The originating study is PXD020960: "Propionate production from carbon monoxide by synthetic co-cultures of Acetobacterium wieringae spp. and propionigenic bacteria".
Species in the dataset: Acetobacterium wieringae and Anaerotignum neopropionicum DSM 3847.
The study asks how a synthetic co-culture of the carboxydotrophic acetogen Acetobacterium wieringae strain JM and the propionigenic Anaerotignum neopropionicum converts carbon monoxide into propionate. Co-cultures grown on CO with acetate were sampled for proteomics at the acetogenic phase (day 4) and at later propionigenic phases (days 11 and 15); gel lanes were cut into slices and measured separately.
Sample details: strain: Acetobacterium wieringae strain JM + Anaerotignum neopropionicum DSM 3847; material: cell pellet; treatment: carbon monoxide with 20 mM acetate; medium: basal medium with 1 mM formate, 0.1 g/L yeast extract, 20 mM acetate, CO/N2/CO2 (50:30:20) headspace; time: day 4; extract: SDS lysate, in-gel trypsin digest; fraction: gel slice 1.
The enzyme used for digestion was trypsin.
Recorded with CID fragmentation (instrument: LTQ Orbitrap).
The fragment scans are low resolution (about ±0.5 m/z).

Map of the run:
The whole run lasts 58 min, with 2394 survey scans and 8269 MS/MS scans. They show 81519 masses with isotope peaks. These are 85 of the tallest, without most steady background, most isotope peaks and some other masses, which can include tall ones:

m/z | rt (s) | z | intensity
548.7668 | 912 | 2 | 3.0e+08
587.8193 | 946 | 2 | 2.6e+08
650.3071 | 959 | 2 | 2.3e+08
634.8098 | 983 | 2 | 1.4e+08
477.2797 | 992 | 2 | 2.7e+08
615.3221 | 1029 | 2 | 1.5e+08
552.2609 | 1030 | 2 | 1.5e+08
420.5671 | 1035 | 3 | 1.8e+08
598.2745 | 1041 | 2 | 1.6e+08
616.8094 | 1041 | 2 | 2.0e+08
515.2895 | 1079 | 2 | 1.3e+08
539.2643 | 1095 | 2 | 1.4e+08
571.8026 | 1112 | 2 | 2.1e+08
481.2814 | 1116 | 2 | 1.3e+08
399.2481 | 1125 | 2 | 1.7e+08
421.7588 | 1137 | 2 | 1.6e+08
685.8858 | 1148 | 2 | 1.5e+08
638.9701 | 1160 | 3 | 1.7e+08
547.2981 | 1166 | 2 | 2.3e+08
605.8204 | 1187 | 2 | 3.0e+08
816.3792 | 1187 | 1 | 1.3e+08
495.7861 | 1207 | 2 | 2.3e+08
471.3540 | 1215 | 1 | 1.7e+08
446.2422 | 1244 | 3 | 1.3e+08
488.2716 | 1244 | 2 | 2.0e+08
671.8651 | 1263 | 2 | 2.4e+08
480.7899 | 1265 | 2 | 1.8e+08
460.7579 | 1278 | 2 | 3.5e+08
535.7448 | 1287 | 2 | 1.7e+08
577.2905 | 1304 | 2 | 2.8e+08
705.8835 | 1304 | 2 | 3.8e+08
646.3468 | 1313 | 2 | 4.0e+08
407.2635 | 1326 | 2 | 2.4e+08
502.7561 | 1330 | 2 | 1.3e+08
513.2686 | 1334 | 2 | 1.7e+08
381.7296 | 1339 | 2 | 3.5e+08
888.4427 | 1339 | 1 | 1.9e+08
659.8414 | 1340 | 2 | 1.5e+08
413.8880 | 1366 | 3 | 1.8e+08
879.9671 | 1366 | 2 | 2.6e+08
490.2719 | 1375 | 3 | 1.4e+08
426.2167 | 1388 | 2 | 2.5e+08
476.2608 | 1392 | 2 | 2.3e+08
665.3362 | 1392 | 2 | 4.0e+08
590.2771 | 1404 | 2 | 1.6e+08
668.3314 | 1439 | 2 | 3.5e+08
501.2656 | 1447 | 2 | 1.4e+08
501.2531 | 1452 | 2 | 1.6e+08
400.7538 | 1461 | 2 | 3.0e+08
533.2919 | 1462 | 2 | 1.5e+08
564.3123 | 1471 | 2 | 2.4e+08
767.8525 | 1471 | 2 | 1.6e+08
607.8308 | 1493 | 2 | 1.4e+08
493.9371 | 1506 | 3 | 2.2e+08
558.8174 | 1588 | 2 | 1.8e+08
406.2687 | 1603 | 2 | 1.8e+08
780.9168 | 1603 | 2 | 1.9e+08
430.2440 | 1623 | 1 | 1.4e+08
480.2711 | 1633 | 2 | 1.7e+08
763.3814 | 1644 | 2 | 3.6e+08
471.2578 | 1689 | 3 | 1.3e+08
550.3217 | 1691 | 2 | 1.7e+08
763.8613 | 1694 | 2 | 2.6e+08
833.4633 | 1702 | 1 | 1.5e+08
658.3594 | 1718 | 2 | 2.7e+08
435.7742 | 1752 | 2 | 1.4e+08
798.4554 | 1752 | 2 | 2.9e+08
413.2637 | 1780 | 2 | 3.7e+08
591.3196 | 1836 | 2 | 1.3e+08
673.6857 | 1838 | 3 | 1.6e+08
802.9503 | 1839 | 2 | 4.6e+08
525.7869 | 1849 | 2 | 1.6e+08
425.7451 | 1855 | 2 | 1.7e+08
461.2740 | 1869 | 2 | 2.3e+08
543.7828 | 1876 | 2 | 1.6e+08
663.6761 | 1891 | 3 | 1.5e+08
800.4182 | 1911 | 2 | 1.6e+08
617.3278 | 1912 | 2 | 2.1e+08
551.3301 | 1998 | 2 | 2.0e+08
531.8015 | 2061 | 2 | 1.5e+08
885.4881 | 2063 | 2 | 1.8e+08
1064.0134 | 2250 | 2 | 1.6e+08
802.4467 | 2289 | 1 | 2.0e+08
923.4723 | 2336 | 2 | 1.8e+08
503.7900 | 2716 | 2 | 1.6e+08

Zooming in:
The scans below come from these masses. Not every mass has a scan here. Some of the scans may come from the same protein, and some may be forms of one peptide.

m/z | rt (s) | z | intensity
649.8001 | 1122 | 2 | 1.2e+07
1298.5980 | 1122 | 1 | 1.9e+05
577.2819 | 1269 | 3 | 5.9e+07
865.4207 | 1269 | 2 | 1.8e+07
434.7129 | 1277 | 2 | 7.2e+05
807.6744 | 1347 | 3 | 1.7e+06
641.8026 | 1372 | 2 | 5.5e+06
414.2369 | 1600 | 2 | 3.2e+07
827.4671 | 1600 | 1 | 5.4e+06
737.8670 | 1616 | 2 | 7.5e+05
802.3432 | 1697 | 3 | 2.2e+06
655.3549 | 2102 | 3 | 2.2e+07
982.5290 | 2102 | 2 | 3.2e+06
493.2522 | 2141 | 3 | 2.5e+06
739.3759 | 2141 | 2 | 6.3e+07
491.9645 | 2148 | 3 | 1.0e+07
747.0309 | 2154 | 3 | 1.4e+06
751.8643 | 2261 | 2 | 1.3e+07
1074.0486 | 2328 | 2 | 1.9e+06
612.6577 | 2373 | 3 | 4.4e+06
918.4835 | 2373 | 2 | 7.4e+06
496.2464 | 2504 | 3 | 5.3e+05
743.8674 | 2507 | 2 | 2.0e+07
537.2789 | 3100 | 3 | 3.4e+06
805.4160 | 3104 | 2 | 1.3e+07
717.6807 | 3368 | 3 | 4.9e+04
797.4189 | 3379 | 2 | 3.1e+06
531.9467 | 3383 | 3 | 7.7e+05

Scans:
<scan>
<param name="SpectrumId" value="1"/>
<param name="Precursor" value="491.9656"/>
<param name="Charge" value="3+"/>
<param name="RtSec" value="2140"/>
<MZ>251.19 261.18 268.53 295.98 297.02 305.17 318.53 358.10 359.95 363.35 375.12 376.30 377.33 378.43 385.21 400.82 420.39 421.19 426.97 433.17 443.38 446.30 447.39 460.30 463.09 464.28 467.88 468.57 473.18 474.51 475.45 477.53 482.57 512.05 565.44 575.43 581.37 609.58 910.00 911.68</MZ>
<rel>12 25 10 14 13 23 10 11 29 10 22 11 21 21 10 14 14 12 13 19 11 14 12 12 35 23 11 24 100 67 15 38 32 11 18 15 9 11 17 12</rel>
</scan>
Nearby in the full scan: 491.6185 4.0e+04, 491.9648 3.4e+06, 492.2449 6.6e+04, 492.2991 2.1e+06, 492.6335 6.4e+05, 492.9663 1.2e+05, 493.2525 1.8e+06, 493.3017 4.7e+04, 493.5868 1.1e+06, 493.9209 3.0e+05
Marked peaks: 433.17 (y8^2+) | 482.57 (y9^2+ +V) | 474.51 (b9^2+) | 581.37 (a6) | 385.21 (y7^2+ or a4)
Sequence: LNANPVPIQLPIGK 0.60
Protein: Elongation factor G (fusA_2, A0A1F2PEN7), if the peptide is right

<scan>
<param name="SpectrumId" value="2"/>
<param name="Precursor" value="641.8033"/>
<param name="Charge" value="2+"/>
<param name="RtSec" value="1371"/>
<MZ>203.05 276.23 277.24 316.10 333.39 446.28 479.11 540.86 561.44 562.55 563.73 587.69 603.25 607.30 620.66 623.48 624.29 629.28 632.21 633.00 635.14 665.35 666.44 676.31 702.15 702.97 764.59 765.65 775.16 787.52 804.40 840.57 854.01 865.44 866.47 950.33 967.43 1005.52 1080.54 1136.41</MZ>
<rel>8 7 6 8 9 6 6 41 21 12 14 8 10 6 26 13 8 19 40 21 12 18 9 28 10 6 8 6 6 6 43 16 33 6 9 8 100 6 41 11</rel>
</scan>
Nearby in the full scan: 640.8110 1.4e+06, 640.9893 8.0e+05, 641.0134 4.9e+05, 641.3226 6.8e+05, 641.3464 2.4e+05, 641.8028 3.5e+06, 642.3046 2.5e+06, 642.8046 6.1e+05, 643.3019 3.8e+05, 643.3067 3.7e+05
Marked peaks: 276.23 (y2 +EK) | 333.39 (y3 +G) | 446.28 (y4 +L) | 561.44 (y5 +D) | 676.31 (y6 +D) | 804.40 (y7 +Q) | 967.43 (y8 +Y) | 1080.54 (y9 +I) | 540.86 (y9^2+) | 203.05 (b2 +AM) | 316.10 (b3 +I) | 479.11 (b4 +Y) | 607.30 (b5 +Q) | 950.33 (b8 +DDL) | 1136.41 (b10 +GE) | 787.52 (y7-NH3)
Sequence: AMIYQDDLGEK 0.99
Protein: Elongation factor G (fusA_2, A0A1F2PEN7)

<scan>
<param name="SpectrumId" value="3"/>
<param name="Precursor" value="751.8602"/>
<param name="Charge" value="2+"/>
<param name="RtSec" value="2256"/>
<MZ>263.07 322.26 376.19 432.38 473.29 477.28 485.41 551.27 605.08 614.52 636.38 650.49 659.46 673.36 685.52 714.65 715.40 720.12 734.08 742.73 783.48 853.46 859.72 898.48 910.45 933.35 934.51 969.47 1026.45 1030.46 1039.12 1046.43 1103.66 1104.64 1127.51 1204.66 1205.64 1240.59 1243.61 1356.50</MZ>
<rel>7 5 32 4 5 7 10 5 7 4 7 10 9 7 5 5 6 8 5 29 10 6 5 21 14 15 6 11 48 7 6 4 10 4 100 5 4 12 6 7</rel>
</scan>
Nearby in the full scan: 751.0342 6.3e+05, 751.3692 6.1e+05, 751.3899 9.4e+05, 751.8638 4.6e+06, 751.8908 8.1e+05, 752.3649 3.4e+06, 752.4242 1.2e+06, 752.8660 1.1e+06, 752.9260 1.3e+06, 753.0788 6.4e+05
Marked peaks: 473.29 (y4) | 636.38 (y5 +Y) | 783.48 (y6 +F) | 898.48 (y7 +D) | 969.47 (y8 +A) | 485.41 (y8^2+) | 1026.45 (y9 +G) | 1127.51 (y10 +T) | 1240.59 (y11 +I) | 263.07 (b2 +M(+15.99)D) | 376.19 (b3 +I) | 477.28 (b4 +T) | 605.08 (b6 +GA) | 720.12 (b7 +D) | 1030.46 (b9 +FY) | 1243.61 (b11 +NV) | 1356.50 (b12 +L) | 742.73 (precursor-H2O^2+)
Sequence: M(+15.99)DITGADFYNVLK 0.90
Protein: Elongation factor G (fusA_2, A0A1F2PEN7)

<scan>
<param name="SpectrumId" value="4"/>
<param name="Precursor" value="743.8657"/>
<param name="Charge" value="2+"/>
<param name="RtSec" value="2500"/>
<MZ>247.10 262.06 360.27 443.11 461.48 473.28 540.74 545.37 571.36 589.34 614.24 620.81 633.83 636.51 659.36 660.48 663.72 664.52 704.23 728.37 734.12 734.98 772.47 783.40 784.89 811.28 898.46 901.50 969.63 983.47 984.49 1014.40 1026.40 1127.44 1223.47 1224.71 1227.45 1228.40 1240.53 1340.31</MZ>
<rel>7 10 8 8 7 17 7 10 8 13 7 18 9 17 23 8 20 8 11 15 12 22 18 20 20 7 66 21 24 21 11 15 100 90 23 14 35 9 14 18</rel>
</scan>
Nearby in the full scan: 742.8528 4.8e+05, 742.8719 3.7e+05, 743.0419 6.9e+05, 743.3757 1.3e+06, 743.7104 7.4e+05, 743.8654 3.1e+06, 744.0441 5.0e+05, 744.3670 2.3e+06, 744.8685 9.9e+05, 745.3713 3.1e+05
Relative to scan 3, this peptide measures about 15.99 Da lighter. Shared peaks include that scan's y4, y5, y6, y7, y8, y9, y10 and y11. Shifted by that mass: scan 3's b2 to 247.10, b3 to 360.27, b6 to 589.34, b7 to 704.23, b9 to 1014.40.
Marked peaks: 473.28 (y4) | 636.51 (y5 +Y) | 783.40 (y6 +F) | 898.46 (y7 +D) | 969.63 (y8 +A) | 1026.40 (y9 +G) | 1127.44 (y10 +T) | 1240.53 (y11 +I) | 620.81 (y11^2+) | 247.10 (b2 +MD) | 360.27 (b3 +I) | 589.34 (b6 +TGA) | 704.23 (b7 +D) | 1014.40 (b9 +FY) | 1227.45 (b11 +NV) | 443.11 (b4-H2O) | 571.36 (b6-H2O) | 734.98 (precursor-H2O^2+) | 1228.40 (b11 M+1)
Sequence: MDITGADFYNVLK 0.99
Protein: Elongation factor G (fusA_2, A0A1F2PEN7)

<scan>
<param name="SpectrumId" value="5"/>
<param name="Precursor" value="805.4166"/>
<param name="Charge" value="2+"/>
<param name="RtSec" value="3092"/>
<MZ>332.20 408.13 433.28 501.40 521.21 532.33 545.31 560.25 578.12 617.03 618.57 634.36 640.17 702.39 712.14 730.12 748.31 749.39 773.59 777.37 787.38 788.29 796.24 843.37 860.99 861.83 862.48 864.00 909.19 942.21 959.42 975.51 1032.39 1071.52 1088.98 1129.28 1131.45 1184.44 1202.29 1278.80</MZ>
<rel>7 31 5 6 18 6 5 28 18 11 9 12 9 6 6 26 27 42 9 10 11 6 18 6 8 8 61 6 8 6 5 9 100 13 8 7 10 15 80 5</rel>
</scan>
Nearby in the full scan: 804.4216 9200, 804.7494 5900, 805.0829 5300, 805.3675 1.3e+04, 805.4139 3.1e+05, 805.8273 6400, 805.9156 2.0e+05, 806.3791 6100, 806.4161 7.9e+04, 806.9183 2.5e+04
Marked peaks: 408.13 (y3 +NM(+15.99)K) | 521.21 (y4 +L) | 634.36 (y5 +L) | 749.39 (y6 +D) | 862.48 (y7 +I) | 975.51 (y8 +I) | 1032.39 (y9 +G) | 1131.45 (y10 +V) | 1278.80 (y11 +F) | 640.17 (y11^2+) | 332.20 (b3 +ESD) | 578.12 (b5 +FV) | 748.31 (b7 +GI) | 1202.29 (b11) | 560.25 (b5-H2O) | 617.03 (b6-H2O) | 730.12 (b7-H2O) | 843.37 (b8-H2O) | 959.42 (b9-NH3) | 1071.52 (b10-H2O) | 1184.44 (b11-H2O) | 796.24 (precursor-H2O^2+)
Sequence: ESDFVGIIDLLNM(+15.99)K 0.99
Protein: Elongation factor G (fusA_2, A0A1F2PEN7)

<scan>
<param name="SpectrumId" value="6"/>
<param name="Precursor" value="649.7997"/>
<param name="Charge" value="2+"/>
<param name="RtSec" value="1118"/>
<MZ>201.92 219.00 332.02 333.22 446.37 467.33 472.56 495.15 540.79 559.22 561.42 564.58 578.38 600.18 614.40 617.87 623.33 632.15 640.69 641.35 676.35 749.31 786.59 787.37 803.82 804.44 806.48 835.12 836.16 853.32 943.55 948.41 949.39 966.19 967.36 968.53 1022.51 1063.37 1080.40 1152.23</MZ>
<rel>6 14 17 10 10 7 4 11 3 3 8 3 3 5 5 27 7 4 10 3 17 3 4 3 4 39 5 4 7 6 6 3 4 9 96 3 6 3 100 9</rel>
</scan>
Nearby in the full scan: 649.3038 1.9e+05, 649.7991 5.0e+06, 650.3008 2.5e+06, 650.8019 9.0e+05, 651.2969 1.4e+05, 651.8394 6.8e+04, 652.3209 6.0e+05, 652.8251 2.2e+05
Relative to scan 2, the neutral mass is about 15.99 Da heavier. Recurring here: that scan's y4, y5, y6, y7, y8, y9 and y9^2+. Shifted by that mass: that scan's b2 to 219.00, b3 to 332.02, b4 to 495.15, b5 to 623.33, b8 to 966.19.
Marked peaks: 446.37 (y4) | 561.42 (y5 +D) | 676.35 (y6 +D) | 804.44 (y7 +Q) | 967.36 (y8 +Y) | 1080.40 (y9 +I) | 540.79 (y9^2+) | 614.40 (y10^2+ +M(+15.99)) | 219.00 (b2 +AM(+15.99)) | 332.02 (b3 +I) | 495.15 (b4 +Y) | 623.33 (b5 +Q) | 853.32 (b7 +DD) | 966.19 (b8 +L) | 1152.23 (b10 +GE) | 1063.37 (y9-NH3) | 836.16 (b7-NH3) | 948.41 (b8-H2O) | 467.33 (a4) | 640.69 (precursor-H2O^2+) | 968.53 (y8 M+1)
Sequence: AM(+15.99)IYQDDLGEK 0.99
Protein: Elongation factor G (fusA_2, A0A1F2PEN7)

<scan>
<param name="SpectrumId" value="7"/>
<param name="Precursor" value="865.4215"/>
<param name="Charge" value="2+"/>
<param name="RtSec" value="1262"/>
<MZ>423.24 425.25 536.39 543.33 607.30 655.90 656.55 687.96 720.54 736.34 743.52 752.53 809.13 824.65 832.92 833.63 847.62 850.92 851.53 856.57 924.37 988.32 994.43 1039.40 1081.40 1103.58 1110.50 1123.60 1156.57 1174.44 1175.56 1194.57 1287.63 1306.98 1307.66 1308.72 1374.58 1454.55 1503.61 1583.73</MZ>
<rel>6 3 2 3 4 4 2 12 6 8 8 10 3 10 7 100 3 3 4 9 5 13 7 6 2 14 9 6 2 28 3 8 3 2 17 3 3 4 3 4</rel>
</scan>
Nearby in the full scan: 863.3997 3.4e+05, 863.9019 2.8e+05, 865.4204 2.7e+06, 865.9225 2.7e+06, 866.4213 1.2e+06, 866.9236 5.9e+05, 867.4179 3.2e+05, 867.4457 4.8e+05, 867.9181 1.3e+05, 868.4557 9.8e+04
Marked peaks: 423.24 (y3 +M(+15.99)EK) | 536.39 (y4 +I) | 607.30 (y5 +A) | 736.34 (y6 +E) | 988.32 (y8 +HD) | 1103.58 (y9 +D) | 1174.44 (y10 +A) | 1287.63 (y11 +I) | 1374.58 (y12 +S) | 687.96 (y12^2+) | 1503.61 (y13 +E) | 752.53 (y13^2+) | 809.13 (y14^2+ +I) | 994.43 (b9) | 1123.60 (b10 +E) | 1194.57 (b11 +A) | 1307.66 (b12 +I) | 1454.55 (b13 +M(+15.99)) | 1583.73 (b14 +E) | 543.33 (y9-H2O^2+) | 1156.57 (y10-H2O) | 425.25 (b4-H2O) | 856.57 (precursor-H2O^2+) | 1175.56 (y10 M+1) | 1308.72 (b12 M+1)
Sequence: LIESIADHDEAIM(+15.99)EK 0.99
Protein: Elongation factor G (fusA_2, A0A1F2PEN7)

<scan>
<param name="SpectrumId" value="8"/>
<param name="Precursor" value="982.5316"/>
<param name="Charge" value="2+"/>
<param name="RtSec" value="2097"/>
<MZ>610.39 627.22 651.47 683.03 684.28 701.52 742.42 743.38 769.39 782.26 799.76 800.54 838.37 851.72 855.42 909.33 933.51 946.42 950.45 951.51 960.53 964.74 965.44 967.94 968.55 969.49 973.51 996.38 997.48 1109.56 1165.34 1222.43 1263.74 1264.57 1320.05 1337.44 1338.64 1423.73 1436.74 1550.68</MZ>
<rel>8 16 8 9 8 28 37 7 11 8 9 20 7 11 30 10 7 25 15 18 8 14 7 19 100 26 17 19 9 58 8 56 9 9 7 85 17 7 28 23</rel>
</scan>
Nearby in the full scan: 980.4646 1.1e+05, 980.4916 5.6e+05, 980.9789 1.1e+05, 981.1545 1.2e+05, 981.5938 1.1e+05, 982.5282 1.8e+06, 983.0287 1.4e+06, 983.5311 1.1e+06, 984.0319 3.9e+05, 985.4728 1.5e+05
Marked peaks: 800.54 (y7) | 996.38 (y9 +PV) | 1109.56 (y10 +I) | 1222.43 (y11 +I) | 1337.44 (y12 +D) | 1436.74 (y13 +V) | 1550.68 (y14 +N) | 627.22 (b6) | 742.42 (b7 +D) | 855.42 (b8 +I) | 968.55 (b9 +I) | 1263.74 (b12 +PVV) | 1423.73 (b13 +C(+57.02)) | 684.28 (y6-NH3) | 782.26 (y7-H2O) | 610.39 (b6-NH3) | 838.37 (b8-NH3) | 950.45 (b9-H2O) | 951.51 (b9-NH3) | 909.33 (b17^2+ or y17-H2O^2+) | 973.51 (precursor-H2O^2+) | 743.38 (b7 M+1) | 969.49 (b9 M+1) | 997.48 (y9 M+1)
Sequence: KATLNVDIIPVVC(+57.02)GSSYK 0.99
Protein: Elongation factor G (fusA_2, A0A1F2PEN7)

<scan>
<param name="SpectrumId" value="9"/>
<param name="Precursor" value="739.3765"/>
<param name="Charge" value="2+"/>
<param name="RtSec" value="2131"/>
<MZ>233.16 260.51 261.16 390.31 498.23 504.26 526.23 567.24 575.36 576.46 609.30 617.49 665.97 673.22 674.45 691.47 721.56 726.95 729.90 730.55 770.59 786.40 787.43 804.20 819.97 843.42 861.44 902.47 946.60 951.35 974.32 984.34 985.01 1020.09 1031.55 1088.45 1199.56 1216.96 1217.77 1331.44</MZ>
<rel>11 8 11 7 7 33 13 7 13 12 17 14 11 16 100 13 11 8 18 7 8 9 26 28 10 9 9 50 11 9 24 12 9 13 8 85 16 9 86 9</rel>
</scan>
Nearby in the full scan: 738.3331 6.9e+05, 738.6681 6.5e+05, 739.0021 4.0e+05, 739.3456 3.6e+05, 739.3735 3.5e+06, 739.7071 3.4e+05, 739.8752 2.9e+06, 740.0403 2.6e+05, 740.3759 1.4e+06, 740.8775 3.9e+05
Marked peaks: 504.26 (y4) | 617.49 (y5 +I) | 674.45 (y6 +G) | 787.43 (y7 +I) | 902.47 (y8 +D) | 1031.55 (y9 +E) | 1088.45 (y10 +G) | 1217.77 (y11 +E) | 609.30 (y11^2+) | 665.97 (y12^2+ +L) | 261.16 (b2 +FL) | 390.31 (b3 +E) | 691.47 (b6 +GED) | 804.20 (b7 +I) | 861.44 (b8 +G) | 974.32 (b9 +I) | 1331.44 (b12 +DEL) | 1199.56 (y11-H2O) | 673.22 (b6-H2O) | 786.40 (b7-H2O) | 843.42 (b8-H2O) | 233.16 (a2) | 730.55 (precursor-H2O^2+)
Sequence: FLEGEDIGIDELK 0.99
Protein: Elongation factor G (fusA_2, A0A1F2PEN7)

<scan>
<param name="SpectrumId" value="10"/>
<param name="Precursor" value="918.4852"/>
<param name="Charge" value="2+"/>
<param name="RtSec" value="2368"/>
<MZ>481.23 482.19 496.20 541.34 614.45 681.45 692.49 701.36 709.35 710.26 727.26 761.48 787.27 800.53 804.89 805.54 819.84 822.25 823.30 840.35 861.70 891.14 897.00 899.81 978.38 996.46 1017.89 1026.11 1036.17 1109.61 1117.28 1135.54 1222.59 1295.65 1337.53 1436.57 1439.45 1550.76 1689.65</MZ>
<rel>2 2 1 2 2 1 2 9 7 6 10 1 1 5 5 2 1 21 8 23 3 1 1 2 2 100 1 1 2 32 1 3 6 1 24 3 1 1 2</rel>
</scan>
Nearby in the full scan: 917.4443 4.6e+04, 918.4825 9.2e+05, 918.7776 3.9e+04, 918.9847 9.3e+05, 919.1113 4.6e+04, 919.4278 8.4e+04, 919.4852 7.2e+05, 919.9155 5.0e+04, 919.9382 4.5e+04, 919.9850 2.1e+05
Against scan 8, this peptide measures about 128.09 Da lighter. Recurring here: scan 8's y7, y9, y10, y11, y12 and y13. Shifted by that mass: that scan's b8 to 727.26 (b7 here), b9 to 840.35 (b8 here), b12 to 1135.54 (b11 here), b13 to 1295.65 (b12 here).
Marked peaks: 541.34 (y5) | 701.36 (y6 +C(+57.02)) | 800.53 (y7 +V) | 996.46 (y9 +PV) | 1109.61 (y10 +I) | 1222.59 (y11 +I) | 1337.53 (y12 +D) | 1436.57 (y13 +V) | 727.26 (b7) | 840.35 (b8 +I) | 1135.54 (b11 +PVV) | 1295.65 (b12 +C(+57.02)) | 482.19 (b5-NH3) | 709.35 (b7-H2O) | 822.25 (b8-H2O)
Sequence: ATLNVDIIPVVC(+57.02)GSSYK 0.99
Protein: Elongation factor G (fusA_2, A0A1F2PEN7)

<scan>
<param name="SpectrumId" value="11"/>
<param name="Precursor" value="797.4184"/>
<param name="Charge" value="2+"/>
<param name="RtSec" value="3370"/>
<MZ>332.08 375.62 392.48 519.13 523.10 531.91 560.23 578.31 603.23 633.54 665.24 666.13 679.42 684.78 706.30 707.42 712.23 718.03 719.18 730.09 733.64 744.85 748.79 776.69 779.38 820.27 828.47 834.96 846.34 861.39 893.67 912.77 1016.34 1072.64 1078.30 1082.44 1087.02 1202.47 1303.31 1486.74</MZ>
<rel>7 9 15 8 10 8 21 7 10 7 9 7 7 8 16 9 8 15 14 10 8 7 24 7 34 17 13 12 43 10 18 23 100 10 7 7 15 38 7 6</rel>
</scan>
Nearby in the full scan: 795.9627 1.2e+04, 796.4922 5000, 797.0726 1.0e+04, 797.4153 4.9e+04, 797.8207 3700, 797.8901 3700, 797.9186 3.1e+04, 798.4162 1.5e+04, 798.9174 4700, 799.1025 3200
Compared with scan 5, the neutral mass is about 16.00 Da lighter. Recurring here: scan 5's b3, b5 and b11. Shifted by that mass: that scan's y7 to 846.34, y9 to 1016.34.
Marked peaks: 846.34 (y7) | 1016.34 (y9 +GI) | 332.08 (b3 +ESD) | 578.31 (b5 +FV) | 861.39 (b8 +GII) | 1202.47 (b11 +DLL) | 828.47 (y7-H2O) | 560.23 (b5-H2O) | 730.09 (b7-H2O)
Sequence: ESDFVGIIDLLNMK 0.90
Protein: Elongation factor G (fusA_2, A0A1F2PEN7)

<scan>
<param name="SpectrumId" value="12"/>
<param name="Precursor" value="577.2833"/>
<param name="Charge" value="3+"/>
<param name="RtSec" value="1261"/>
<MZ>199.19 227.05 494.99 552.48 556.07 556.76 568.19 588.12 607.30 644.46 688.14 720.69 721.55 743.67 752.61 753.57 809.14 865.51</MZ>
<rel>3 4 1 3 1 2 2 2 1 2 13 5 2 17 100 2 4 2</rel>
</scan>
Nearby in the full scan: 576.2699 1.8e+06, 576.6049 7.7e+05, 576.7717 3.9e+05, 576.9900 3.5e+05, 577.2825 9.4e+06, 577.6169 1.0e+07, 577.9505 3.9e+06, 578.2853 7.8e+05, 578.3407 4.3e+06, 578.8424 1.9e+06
The same neutral mass as scan 7, at another charge and at about the same time. Recurring here: scan 7's y5, y12^2+, y13^2+ and y14^2+.
Marked peaks: 607.30 (y5) | 552.48 (y9^2+) | 588.12 (y10^2+ +A) | 644.46 (y11^2+ +I) | 688.14 (y12^2+ +S) | 752.61 (y13^2+ +E) | 809.14 (y14^2+ +I) | 227.05 (b2 +LI) | 199.19 (a2) | 743.67 (y13-H2O^2+ or y13-NH3^2+)
Sequence: LIESIADHDEAIM(+15.99)EK 0.99
Protein: Elongation factor G (fusA_2, A0A1F2PEN7)

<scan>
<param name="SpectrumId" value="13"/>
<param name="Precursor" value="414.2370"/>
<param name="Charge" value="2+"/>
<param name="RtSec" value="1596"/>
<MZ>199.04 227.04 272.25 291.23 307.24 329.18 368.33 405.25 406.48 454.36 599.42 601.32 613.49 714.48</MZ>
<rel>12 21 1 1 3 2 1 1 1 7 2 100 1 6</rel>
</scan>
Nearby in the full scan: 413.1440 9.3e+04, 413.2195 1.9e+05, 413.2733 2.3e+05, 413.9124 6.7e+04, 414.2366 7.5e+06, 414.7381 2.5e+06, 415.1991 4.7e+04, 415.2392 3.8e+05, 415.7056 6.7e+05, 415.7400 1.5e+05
Marked peaks: 291.23 (y3 +SGK) | 454.36 (y4 +Y) | 601.32 (y5 +F) | 714.48 (y6 +L) | 227.04 (b2 +IL) | 199.04 (a2)
Sequence: ILFYSGK 0.99
Protein: Elongation factor G (fusA_2, A0A1F2PEN7)

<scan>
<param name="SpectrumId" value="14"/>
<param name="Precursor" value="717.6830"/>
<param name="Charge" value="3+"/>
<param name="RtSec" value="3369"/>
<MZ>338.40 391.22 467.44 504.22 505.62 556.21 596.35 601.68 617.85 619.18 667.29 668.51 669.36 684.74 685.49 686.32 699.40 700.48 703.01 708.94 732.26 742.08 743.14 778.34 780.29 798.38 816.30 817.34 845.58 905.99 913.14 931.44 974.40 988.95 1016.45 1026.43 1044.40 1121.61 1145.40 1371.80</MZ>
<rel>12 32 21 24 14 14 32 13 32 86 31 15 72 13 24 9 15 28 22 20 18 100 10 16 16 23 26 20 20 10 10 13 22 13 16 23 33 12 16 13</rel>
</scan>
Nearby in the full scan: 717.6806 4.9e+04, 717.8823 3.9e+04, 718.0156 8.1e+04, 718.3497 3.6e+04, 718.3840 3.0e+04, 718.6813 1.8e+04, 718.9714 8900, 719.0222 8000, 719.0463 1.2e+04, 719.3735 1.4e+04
Marked peaks: 338.40 (y2 +YR) | 467.44 (y3 +E) | 596.35 (y4 +E) | 667.29 (y5 +A) | 780.29 (y6 +L) | 742.08 (y12^2+) | 798.38 (y13^2+ +I) | 556.21 (b5) | 669.36 (b6 +I) | 1371.80 (b12) | 778.34 (b14^2+ +LA) | 988.95 (b17^2+ +EEY) | 505.62 (b9^2+ or y8^2+)
Sequence: IDIVDIPEDMTELAEEYR 0.90
Protein: Elongation factor G (fusA_2, A0A1F2PEN7)

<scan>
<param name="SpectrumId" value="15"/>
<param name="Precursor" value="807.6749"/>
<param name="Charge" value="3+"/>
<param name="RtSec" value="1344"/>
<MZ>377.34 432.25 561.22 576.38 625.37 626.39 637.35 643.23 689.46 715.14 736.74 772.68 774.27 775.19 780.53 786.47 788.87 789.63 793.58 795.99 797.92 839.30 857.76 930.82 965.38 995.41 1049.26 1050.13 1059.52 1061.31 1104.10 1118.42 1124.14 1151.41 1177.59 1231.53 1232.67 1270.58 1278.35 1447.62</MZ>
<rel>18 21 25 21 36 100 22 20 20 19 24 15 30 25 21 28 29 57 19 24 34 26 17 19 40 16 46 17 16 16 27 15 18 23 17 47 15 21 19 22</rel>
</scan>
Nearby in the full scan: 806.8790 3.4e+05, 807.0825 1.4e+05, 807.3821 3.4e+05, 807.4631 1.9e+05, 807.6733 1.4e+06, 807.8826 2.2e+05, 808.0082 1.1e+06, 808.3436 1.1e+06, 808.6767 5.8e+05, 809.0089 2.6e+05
Marked peaks: 432.25 (y3 +QER) | 561.22 (y4 +E) | 689.46 (y5 +Q) | 965.38 (y7 +M(+15.99)E) | 1151.41 (y8 +W) | 576.38 (y8^2+) | 1061.31 (y17^2+) | 1270.58 (b12) | 930.82 (b16^2+) | 995.41 (b17^2+ +E) | 1059.52 (b18^2+ +Q) | 1124.14 (b19^2+ +E) | 797.92 (y12-H2O^2+) | 793.58 (b14-H2O^2+) | 857.76 (b15-H2O^2+)
Sequence: IGETHDGVSQMDWM(+15.99)EQEQER 0.90
Protein: Elongation factor G (fusA_2, A0A1F2PEN7)

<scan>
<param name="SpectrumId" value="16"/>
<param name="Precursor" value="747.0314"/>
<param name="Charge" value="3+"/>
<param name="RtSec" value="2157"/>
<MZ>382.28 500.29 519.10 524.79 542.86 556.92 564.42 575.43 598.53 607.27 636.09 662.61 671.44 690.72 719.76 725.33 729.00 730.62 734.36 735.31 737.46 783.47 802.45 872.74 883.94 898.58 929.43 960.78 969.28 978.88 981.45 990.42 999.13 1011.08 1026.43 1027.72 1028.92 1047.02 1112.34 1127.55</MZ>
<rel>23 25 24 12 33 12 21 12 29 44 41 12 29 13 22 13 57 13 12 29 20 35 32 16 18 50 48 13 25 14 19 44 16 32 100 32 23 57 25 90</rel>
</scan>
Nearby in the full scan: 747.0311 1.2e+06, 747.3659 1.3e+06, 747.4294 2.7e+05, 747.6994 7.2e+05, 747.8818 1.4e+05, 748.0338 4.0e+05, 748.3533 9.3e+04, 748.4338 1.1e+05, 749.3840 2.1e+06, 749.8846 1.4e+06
Relative to scan 3, the neutral mass is about 736.37 Da heavier. The peaks in common include that scan's y6, y7, y8, y9 and y10. Shifted by that mass: scan 3's b3 to 1112.34 (b9 here).
Marked peaks: 783.47 (y6) | 898.58 (y7 +D) | 969.28 (y8 +A) | 1026.43 (y9 +G) | 1127.55 (y10 +T) | 564.42 (y10^2+) | 872.74 (y15^2+) | 929.43 (y16^2+ +I) | 1011.08 (y17^2+ +Y) | 382.28 (b3 +M(+15.99)AY) | 737.46 (b6 +INK) | 500.29 (b8^2+ +M(+15.99)D) | 1112.34 (b9 +I) | 556.92 (b9^2+) | 607.27 (b10^2+ +T) | 671.44 (b12^2+ +GA) | 729.00 (b13^2+ +D) | 802.45 (b14^2+ +F) | 883.94 (b15^2+ +Y) | 990.42 (b17^2+ +NV) | 719.76 (b13-H2O^2+) | 636.09 (b11^2+ or y5) | 981.45 (b8-H2O or b17-H2O^2+) | 1047.02 (b18^2+ or y18^2+)
Sequence: M(+15.99)AYINKM(+15.99)DITGADFYNVLK 0.99
Protein: Elongation factor G (fusA_2, A0A1F2PEN7)

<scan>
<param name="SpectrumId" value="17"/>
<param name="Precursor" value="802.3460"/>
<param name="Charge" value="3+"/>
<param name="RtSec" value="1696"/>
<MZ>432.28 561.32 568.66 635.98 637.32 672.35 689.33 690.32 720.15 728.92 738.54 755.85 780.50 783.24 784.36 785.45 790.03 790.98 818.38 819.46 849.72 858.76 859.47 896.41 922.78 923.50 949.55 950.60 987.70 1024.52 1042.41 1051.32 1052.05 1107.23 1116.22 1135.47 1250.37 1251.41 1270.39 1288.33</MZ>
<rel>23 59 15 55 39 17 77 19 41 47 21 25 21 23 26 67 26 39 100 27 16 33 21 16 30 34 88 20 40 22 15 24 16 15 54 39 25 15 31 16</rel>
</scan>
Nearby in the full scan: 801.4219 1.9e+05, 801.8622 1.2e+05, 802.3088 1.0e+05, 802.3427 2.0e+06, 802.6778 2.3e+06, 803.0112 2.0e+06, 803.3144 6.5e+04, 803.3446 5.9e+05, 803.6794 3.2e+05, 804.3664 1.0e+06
Relative to scan 15, the neutral mass is about 15.99 Da lighter. Shared peaks include scan 15's y3, y4 and y5. Shifted by that mass, divided by the ion's charge: that scan's b16^2+ to 922.78, b17^2+ to 987.70, b18^2+ to 1051.32, b19^2+ to 1116.22, y7 to 949.55.
Marked peaks: 432.28 (y3 +QER) | 561.32 (y4 +E) | 689.33 (y5 +Q) | 818.38 (y6 +E) | 949.55 (y7 +M) | 1135.47 (y8 +W) | 1250.37 (y9 +D) | 896.41 (b9) | 1024.52 (b10 +Q) | 635.98 (b12^2+ +MD) | 728.92 (b13^2+ +W) | 858.76 (b15^2+ +ME) | 922.78 (b16^2+ +Q) | 987.70 (b17^2+ +E) | 1051.32 (b18^2+ +Q) | 1116.22 (b19^2+ +E) | 672.35 (y5-NH3) | 790.03 (y12-H2O^2+) | 785.45 (b14-H2O^2+) | 1042.41 (b18-H2O^2+) | 690.32 (y5 M+1) | 819.46 (y6 M+1) | 950.60 (y7 M+1) | 1251.41 (y9 M+1)
Sequence: IGETHDGVSQMDWMEQEQER 0.99
Protein: Elongation factor G (fusA_2, A0A1F2PEN7)

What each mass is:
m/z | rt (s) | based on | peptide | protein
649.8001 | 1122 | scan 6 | AM(+15.99)IYQDDLGEK | Elongation factor G (A0A1F2PEN7)
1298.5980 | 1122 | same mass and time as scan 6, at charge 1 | AM(+15.99)IYQDDLGEK | Elongation factor G (A0A1F2PEN7)
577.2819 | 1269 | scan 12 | LIESIADHDEAIM(+15.99)EK | Elongation factor G (A0A1F2PEN7)
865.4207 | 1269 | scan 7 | LIESIADHDEAIM(+15.99)EK | Elongation factor G (A0A1F2PEN7)
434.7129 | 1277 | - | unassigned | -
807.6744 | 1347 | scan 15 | IGETHDGVSQMDWM(+15.99)EQEQER | Elongation factor G (A0A1F2PEN7)
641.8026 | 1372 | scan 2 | AMIYQDDLGEK | Elongation factor G (A0A1F2PEN7)
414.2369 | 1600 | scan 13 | ILFYSGK | Elongation factor G (A0A1F2PEN7)
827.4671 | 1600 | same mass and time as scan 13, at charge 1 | ILFYSGK | Elongation factor G (A0A1F2PEN7)
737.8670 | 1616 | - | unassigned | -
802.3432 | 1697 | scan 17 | IGETHDGVSQMDWMEQEQER | Elongation factor G (A0A1F2PEN7)
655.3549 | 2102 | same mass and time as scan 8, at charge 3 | KATLNVDIIPVVC(+57.02)GSSYK | Elongation factor G (A0A1F2PEN7)
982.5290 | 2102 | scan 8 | KATLNVDIIPVVC(+57.02)GSSYK | Elongation factor G (A0A1F2PEN7)
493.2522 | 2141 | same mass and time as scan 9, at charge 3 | FLEGEDIGIDELK | Elongation factor G (A0A1F2PEN7)
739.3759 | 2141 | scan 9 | FLEGEDIGIDELK | Elongation factor G (A0A1F2PEN7)
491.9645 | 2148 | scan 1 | LNANPVPIQLPIGK (uncertain) | Elongation factor G (A0A1F2PEN7), if the peptide is right
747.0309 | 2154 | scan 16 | M(+15.99)AYINKM(+15.99)DITGADFYNVLK | Elongation factor G (A0A1F2PEN7)
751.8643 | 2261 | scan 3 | M(+15.99)DITGADFYNVLK | Elongation factor G (A0A1F2PEN7)
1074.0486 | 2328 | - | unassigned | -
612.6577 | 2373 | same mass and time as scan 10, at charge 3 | ATLNVDIIPVVC(+57.02)GSSYK | Elongation factor G (A0A1F2PEN7)
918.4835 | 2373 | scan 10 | ATLNVDIIPVVC(+57.02)GSSYK | Elongation factor G (A0A1F2PEN7)
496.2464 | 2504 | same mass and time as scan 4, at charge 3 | MDITGADFYNVLK | Elongation factor G (A0A1F2PEN7)
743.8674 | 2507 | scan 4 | MDITGADFYNVLK | Elongation factor G (A0A1F2PEN7)
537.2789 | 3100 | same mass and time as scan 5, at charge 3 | ESDFVGIIDLLNM(+15.99)K | Elongation factor G (A0A1F2PEN7)
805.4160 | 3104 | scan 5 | ESDFVGIIDLLNM(+15.99)K | Elongation factor G (A0A1F2PEN7)
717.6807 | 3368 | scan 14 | IDIVDIPEDMTELAEEYR | Elongation factor G (A0A1F2PEN7)
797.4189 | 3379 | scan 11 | ESDFVGIIDLLNMK | Elongation factor G (A0A1F2PEN7)
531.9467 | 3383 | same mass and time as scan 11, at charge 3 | ESDFVGIIDLLNMK | Elongation factor G (A0A1F2PEN7)

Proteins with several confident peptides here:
- Scans 2, 3, 4, 5, 6, 7, 8, 9, 10, 11, 12, 13, 14, 15, 16 and 17: 11 peptides of Elongation factor G (fusA_2, A0A1F2PEN7). These scans cover residues 30-36, 40-59, 131-149, 169-211, 214-241 and 246-263 of its 691 residues. Scan 1 may belong here too.